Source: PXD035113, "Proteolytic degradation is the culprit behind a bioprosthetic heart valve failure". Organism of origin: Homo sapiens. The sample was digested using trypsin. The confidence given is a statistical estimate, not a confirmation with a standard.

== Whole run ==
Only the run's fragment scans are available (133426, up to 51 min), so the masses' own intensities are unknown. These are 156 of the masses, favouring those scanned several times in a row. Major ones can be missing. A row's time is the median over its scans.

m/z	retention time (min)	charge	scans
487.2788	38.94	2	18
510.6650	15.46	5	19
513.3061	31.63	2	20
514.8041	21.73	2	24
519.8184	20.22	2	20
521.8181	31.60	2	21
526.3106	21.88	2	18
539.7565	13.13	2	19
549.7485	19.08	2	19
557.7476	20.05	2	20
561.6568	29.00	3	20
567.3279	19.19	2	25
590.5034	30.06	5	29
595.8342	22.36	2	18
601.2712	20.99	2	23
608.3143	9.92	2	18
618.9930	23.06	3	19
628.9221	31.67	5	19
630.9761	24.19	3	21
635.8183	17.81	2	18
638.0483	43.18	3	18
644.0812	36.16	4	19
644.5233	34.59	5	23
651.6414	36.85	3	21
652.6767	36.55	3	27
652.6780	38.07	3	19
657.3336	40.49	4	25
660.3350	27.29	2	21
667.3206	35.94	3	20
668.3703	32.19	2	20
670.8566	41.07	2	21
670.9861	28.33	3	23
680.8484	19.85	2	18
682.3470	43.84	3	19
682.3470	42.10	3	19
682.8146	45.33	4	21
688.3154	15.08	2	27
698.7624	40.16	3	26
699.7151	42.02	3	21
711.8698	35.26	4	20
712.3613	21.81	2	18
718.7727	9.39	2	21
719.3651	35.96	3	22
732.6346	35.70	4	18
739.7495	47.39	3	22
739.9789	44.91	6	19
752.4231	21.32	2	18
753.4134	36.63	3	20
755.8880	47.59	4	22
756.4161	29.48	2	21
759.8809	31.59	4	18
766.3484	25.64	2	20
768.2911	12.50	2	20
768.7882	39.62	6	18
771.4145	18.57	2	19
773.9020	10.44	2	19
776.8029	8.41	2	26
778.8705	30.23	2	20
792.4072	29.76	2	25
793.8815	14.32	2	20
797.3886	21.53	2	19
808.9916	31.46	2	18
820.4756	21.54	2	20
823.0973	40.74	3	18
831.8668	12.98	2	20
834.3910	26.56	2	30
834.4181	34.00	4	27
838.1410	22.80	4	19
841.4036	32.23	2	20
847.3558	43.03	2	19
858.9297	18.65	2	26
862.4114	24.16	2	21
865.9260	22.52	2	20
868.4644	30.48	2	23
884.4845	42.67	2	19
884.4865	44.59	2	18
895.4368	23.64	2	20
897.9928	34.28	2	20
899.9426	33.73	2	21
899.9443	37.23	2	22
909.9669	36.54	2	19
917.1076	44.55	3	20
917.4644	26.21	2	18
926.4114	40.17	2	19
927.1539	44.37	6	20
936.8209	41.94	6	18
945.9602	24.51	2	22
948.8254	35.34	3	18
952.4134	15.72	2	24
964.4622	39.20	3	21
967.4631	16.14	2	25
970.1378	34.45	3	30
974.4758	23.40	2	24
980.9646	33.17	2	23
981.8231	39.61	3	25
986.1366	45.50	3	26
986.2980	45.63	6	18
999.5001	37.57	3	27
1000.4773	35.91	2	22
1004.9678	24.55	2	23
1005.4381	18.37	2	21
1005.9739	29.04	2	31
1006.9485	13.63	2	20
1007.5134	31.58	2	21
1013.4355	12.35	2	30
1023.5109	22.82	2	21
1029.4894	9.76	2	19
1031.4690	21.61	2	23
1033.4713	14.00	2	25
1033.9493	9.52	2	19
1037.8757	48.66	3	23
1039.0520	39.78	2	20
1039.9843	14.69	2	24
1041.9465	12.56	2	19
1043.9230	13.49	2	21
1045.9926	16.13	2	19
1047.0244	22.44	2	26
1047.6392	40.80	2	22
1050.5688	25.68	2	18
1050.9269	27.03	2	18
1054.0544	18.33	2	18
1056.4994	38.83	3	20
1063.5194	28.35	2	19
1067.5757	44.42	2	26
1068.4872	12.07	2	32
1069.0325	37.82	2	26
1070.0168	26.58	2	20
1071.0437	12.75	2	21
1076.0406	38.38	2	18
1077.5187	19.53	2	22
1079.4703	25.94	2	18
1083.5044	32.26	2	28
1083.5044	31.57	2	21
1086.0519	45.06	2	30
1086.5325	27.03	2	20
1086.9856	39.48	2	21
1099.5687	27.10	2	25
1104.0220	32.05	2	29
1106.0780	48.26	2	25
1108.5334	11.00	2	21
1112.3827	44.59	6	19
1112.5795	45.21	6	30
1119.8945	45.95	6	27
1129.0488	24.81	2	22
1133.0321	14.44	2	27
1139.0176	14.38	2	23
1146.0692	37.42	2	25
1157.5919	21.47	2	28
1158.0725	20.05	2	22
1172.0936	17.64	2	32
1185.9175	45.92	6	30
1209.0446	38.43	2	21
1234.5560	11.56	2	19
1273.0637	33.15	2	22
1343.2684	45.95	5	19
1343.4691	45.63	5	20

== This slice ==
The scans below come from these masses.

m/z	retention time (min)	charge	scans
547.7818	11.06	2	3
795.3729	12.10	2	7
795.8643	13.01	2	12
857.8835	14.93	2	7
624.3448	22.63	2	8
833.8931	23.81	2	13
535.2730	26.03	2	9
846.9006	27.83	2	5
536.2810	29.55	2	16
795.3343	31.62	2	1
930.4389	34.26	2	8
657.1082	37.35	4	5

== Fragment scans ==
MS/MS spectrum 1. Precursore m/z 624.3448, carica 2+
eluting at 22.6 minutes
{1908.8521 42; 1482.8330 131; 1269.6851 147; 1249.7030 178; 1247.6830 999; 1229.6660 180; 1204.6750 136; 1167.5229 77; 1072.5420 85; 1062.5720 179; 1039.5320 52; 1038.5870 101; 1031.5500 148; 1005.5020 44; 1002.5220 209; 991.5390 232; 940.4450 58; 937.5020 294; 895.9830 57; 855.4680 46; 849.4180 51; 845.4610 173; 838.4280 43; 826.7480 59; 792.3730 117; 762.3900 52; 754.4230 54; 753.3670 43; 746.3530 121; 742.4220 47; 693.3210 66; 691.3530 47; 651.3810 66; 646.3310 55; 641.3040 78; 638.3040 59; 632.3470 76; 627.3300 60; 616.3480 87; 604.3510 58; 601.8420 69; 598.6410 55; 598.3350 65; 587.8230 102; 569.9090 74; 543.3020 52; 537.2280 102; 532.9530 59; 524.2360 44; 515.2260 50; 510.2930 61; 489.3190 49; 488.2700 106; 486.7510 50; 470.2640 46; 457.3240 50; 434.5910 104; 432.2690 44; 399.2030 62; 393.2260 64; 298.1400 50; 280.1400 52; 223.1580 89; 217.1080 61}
Fragment matches:
- y5, 616.35
- y8 +FDI, 991.54
- y9 +A, 1062.57
- b5, 632.35
- b6 +C[+57.0215], 792.37
- b8 +PL, 1002.52
- a5, 604.35
ID: K[+57.0215]AFDIC[+57.0215]PLVK
Match confidence: 35%
Runners-up: [+57.0215]-KAFDIC[+57.0215]PLVK, 5%
Positional isomers that this scan does not fully resolve.

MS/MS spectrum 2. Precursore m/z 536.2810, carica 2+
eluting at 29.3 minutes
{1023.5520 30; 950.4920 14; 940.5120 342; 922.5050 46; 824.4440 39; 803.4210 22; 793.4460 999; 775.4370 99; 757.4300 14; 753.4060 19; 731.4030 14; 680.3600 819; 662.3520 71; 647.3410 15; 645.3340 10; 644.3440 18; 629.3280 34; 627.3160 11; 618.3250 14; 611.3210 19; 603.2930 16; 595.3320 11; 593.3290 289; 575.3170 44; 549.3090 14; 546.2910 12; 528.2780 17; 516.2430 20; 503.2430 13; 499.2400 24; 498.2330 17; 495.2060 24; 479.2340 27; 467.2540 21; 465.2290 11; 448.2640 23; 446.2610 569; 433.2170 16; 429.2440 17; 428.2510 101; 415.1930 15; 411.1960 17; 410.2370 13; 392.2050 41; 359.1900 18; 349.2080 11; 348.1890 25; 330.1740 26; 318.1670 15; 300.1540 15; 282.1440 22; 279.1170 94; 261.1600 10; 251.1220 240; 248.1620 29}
Fragment matches:
- y2 +TK, 248.16
- y3 +T, 349.21
- y4 +P, 446.26
- y5 +F, 593.33
- y6 +S, 680.36
- y7 +L, 793.45
- y8 +F, 940.51
- b2 +MF, 279.12
- b3 +L, 392.21
- b4 +S, 479.23
- y4-H2O, 428.25
- y5-H2O, 575.32
- y6-H2O, 662.35
- y7-H2O, 775.44
- y8-H2O, 922.51
- a2, 251.12
- internal FL, 261.16
- internal PTT-H2O, 282.14
- internal PTT, 300.15
- internal FLS, 348.19
ID: MFLSFPTTK
Match confidence: 99%

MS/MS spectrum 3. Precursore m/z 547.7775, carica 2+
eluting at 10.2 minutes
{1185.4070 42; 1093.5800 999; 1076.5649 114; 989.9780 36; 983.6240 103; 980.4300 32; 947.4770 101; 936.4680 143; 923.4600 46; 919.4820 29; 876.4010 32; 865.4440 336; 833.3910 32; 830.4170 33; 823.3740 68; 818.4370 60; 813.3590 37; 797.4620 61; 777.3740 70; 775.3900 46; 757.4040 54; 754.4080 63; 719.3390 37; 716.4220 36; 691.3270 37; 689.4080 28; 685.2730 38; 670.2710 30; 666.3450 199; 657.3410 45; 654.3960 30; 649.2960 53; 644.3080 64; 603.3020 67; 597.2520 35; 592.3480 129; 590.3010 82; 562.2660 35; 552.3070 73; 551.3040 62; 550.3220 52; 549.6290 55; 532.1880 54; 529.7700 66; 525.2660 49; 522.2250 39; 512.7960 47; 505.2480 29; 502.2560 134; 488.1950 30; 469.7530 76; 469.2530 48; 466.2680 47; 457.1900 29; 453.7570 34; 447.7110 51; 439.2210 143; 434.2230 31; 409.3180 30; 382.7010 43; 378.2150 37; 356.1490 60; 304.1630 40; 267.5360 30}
Fragment matches:
- y3 +YEK, 439.22
- y4 +L, 552.31
- y5 +N, 666.35
- y7 +AQ, 865.44
- y8 +A, 936.47
- y6-NH3, 777.37
ID: [+57.0215]-TAAQNLYEK
Match confidence: 85%

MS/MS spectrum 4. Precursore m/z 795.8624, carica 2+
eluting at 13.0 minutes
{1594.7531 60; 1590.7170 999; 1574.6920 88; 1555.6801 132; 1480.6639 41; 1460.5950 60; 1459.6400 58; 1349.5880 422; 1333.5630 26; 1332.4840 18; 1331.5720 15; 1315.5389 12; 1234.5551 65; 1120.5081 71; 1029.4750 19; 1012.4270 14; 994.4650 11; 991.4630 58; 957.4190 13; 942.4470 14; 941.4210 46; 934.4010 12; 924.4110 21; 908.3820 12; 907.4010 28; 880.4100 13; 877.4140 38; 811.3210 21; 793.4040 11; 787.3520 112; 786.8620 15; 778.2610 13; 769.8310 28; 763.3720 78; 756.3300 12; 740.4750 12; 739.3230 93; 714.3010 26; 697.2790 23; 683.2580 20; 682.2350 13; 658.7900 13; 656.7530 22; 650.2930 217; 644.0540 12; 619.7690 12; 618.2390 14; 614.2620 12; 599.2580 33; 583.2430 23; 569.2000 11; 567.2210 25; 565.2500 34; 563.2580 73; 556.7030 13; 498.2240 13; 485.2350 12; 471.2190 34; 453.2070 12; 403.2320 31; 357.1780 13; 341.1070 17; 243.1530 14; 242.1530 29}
Fragment matches:
- y3 +VER, 403.23
- y4 +C[+57.0215], 563.26
- y5 +S, 650.29
- y6 +I, 763.37
- y7 +N, 877.41
- y8 +N, 991.46
- y9 +E, 1120.51
- y10 +N, 1234.56
- y11 +N[+0.9840], 1349.59
- y12++ +Q, 739.32
- b2 +LQ, 242.15
- b3 +N[+0.9840], 357.18
- b4 +N, 471.22
- b6 +EN, 714.30
- b8 +NI, 941.42
- y11-H2O, 1331.57
- y12-H2O, 1459.64
- y12-NH3, 1460.60
- b4-H2O, 453.21
- b5-NH3, 583.24
- b6-NH3, 697.28
- b7-NH3, 811.32
- b8-NH3, 924.41
- p-H2O++, 786.86
- p-NH3++, 787.35
- p, 1590.72
ID: LQN[+0.9840]NENNISC[+57.0215]VER
Match confidence: 99%

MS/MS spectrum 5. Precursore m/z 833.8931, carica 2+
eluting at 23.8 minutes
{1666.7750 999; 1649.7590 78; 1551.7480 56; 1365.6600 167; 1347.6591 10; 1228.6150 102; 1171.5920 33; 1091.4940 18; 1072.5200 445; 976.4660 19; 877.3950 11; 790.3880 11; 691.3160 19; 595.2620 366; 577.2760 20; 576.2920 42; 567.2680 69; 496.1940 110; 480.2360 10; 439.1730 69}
Fragment matches:
- y6, 576.29
- y7 +D, 691.32
- y8 +V, 790.39
- y11 +PGQ, 1072.52
- y12 +V, 1171.59
- y13 +G, 1228.62
- y14 +H, 1365.66
- y15 +W, 1551.75
- b3 +DWH, 439.17
- b4 +G, 496.19
- b5 +V, 595.26
- b8 +PGQ, 877.40
- b9 +V, 976.47
- b10 +D, 1091.49
- y14-H2O, 1347.66
- a5, 567.27
- p, 1666.78
- internal WHGV, 480.24
ID: DWHGVPGQVDAAMAGR
Match confidence: 99%

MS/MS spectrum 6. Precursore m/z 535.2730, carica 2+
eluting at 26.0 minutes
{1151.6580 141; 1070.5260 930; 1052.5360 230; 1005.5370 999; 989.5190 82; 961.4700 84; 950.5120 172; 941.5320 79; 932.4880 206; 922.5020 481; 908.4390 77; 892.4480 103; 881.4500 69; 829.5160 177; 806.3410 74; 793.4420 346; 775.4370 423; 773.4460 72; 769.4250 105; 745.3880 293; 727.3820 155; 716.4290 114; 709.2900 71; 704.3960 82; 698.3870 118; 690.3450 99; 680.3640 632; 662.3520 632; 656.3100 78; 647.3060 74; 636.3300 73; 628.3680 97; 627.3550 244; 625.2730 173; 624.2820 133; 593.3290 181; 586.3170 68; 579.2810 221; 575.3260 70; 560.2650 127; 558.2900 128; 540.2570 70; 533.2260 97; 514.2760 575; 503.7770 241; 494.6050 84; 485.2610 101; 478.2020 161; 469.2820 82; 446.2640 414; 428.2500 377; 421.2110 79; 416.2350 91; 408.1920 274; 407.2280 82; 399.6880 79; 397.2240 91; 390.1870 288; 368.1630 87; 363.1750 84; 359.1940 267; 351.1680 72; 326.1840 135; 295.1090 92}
Fragment matches: none made
ID: no confident match

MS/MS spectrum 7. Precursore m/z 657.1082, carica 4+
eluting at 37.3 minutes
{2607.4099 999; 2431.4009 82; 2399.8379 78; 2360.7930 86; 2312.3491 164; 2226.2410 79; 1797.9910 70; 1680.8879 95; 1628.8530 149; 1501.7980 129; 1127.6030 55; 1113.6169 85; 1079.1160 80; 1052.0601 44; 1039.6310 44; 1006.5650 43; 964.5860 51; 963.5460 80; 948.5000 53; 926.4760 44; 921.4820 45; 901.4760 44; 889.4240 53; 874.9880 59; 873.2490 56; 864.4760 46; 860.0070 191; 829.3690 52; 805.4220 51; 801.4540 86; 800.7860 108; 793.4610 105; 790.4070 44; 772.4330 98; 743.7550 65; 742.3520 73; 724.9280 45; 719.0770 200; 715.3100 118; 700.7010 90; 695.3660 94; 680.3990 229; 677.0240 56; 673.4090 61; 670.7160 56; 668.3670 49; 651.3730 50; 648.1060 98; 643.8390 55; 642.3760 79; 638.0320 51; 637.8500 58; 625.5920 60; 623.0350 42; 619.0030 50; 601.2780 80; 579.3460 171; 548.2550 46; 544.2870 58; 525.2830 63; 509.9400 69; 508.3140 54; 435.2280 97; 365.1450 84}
Fragment matches:
- y4, 508.31
- y5 +A, 579.35
- y6 +T, 680.40
- y12++, 668.37
- y15++ +VKR, 860.01
- y19+++, 719.08
- y20 +A, 2226.24
- y20++, 1113.62
- y22+++ +SS, 800.79
- y14-H2O++, 801.45
- b8-H2O, 742.35
- b9-H2O, 889.42
- b16-H2O, 1628.85
- internal TAYV, 435.23
ID: QPSSAFAAFVKRAPSTWLTAYVVK
Match confidence: 90%

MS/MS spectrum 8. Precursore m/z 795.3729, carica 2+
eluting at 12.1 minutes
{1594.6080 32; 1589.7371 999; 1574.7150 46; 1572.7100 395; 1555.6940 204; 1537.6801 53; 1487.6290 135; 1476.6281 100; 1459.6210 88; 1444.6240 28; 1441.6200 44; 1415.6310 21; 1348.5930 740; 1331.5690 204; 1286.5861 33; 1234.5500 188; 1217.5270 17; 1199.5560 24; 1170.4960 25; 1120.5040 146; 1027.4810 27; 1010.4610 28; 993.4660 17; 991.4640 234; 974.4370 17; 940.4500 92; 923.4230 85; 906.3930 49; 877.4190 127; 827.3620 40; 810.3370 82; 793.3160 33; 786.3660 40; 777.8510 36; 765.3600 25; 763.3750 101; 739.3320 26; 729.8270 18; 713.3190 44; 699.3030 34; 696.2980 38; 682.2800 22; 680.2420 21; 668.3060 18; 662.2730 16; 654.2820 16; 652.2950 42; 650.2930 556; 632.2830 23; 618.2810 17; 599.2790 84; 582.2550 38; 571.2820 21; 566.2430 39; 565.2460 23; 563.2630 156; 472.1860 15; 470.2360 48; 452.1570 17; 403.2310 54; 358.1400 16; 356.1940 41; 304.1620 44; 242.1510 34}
Relative to scan 4, the neutral mass is about 0.98 Da lighter. The peaks in common include that scan's y3, y4, y5, y6, y7, y8, y9 and y10. Moved by the same mass: scan 4's b3 to 356.19, b4 to 470.24, b6 to 713.32, b8 to 940.45, y11 to 1348.59.
Fragment matches:
- y2 +ER, 304.16
- y3 +V, 403.23
- y4 +C[+57.0215], 563.26
- y5 +S, 650.29
- y6 +I, 763.38
- y7 +N, 877.42
- y8 +N, 991.46
- y9 +E, 1120.50
- y10 +N, 1234.55
- y11 +N, 1348.59
- b2 +LQ, 242.15
- b3 +N, 356.19
- b4 +N, 470.24
- b5 +E, 599.28
- b6 +N, 713.32
- b7 +N, 827.36
- b8 +I, 940.45
- b9 +S, 1027.48
- b11 +C[+57.0215]V, 1286.59
- b12 +E, 1415.63
- y5-H2O, 632.28
- y8-NH3, 974.44
- y10-NH3, 1217.53
- y11-NH3, 1331.57
- y12-NH3, 1459.62
- y12-H2O++, 729.83
- b5-NH3, 582.26
- b6-NH3, 696.30
- b7-NH3, 810.34
- b8-NH3, 923.42
- b9-NH3, 1010.46
- b10-NH3, 1170.50
- a5, 571.28
- p-H2O++, 786.37
- p, 1589.74
ID: LQNNENNISC[+57.0215]VER
Match confidence: 99%

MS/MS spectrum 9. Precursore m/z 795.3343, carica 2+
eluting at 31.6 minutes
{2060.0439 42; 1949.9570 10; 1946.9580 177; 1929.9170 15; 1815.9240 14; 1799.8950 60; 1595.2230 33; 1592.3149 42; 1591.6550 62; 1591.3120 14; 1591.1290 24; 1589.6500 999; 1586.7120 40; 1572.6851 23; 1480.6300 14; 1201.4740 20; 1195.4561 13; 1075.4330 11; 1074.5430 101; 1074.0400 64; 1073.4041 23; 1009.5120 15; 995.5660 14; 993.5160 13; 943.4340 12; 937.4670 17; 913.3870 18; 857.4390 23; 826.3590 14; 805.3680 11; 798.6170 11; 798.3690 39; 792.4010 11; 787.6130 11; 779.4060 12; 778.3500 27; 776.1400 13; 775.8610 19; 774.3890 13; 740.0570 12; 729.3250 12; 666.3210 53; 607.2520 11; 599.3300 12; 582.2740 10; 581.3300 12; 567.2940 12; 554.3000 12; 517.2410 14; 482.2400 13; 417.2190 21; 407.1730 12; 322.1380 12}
Fragment matches:
- y4, 482.24
- y6 +PS, 666.32
- y7 +C[+57.0215], 826.36
- y8 +S, 913.39
- y9 +C[+57.0215], 1073.40
- y10 +Q, 1201.47
- b5, 517.24
- b11, 1195.46
- p, 1589.65
ID: PGSFQC[+57.0215]SC[+57.0215]PSSGYR
Match confidence: 90%

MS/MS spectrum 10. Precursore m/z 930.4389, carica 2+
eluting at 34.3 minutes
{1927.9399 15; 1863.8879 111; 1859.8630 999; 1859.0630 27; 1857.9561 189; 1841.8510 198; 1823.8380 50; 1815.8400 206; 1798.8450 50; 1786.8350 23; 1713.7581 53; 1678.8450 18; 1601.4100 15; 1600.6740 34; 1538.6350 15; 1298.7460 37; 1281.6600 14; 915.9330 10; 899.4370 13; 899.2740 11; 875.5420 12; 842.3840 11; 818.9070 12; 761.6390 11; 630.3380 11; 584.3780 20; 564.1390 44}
Fragment matches: none made
ID: no confident match

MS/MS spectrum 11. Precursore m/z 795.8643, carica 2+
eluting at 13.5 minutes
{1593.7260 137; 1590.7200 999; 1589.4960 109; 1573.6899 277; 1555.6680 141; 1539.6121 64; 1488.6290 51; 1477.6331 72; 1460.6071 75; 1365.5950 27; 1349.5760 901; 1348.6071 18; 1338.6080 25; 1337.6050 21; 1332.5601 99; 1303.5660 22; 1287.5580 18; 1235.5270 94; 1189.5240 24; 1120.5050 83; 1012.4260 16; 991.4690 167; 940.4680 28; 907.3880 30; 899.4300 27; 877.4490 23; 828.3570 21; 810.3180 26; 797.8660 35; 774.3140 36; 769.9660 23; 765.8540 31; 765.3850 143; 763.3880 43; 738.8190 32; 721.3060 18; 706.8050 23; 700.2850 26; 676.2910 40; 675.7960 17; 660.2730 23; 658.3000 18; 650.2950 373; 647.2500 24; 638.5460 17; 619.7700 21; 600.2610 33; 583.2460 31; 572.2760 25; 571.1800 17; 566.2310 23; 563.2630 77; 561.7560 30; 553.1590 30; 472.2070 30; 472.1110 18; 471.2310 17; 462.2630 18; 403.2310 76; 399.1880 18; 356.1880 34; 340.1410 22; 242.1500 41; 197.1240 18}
Same precursor as scan 4. A modification may sit on another residue here, which would move the fragments between the two sites. Shared peaks include scan 4's b2, y3, y4, y5, y6, y8, y9 and y11.
Fragment matches:
- y3 +VER, 403.23
- y4 +C[+57.0215], 563.26
- y5 +S, 650.30
- y6 +I, 763.39
- y8 +NN, 991.47
- y9 +E, 1120.51
- y10 +N[+0.9840], 1235.53
- y11 +N, 1349.58
- y12 +Q, 1477.63
- b2 +LQ, 242.15
- b3 +N, 356.19
- b5 +N[+0.9840]E, 600.26
- b7 +NN, 828.36
- b11, 1287.56
- y11-NH3, 1332.56
- y12-NH3, 1460.61
- b5-NH3, 583.25
- p, 1590.72
ID: LQNN[+0.9840]ENNISC[+57.0215]VER
Match confidence: 98%

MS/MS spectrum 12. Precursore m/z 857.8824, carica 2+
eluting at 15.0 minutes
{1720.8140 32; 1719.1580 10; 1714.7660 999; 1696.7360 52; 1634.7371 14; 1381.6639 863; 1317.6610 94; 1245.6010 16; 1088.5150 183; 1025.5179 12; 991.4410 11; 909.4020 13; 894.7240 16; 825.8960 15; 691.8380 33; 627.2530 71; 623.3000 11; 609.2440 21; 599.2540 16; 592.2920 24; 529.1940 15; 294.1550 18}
Fragment matches:
- y6, 592.29
- y11, 1088.52
- y14 +HGV, 1381.66
- b5, 627.25
- y14-CH4SO, 1317.66
- b5-H2O, 609.24
- a5, 599.25
- p, 1714.77
- internal HGV, 294.16
ID: DW[+31.9898]HGVPGQVDAAM[+15.9949]AGR
Match confidence: 35%

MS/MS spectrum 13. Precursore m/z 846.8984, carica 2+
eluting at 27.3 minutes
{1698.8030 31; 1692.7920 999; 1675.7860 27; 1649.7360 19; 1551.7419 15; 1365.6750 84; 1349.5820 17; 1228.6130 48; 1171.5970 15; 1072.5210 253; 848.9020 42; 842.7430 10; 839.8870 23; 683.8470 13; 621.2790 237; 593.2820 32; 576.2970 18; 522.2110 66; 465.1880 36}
Fragment matches:
- y6, 576.30
- y11, 1072.52
- y12 +V, 1171.60
- y13 +G, 1228.61
- y14 +H, 1365.68
- y15 +W, 1551.74
- b3 +[+26.0157]-DWH, 465.19
- b4 +G, 522.21
- b5 +V, 621.28
- a5, 593.28
- p, 1692.79
ID: [+26.0157]-DWHGVPGQVDAAMAGR
Match confidence: 35%

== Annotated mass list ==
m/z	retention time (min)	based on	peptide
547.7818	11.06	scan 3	[+57.0215]-TAAQNLYEK
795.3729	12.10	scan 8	LQNNENNISC[+57.0215]VER
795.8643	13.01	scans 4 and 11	LQN[+0.9840]NENNISC[+57.0215]VER
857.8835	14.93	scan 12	DW[+31.9898]HGVPGQVDAAM[+15.9949]AGR (only a guess)
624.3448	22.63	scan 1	K[+57.0215]AFDIC[+57.0215]PLVK (only a guess)
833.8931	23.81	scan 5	DWHGVPGQVDAAMAGR
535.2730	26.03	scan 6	unknown
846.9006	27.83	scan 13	[+26.0157]-DWHGVPGQVDAAMAGR (only a guess)
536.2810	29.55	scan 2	MFLSFPTTK
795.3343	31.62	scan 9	PGSFQC[+57.0215]SC[+57.0215]PSSGYR
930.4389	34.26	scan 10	unknown
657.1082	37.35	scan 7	QPSSAFAAFVKRAPSTWLTAYVVK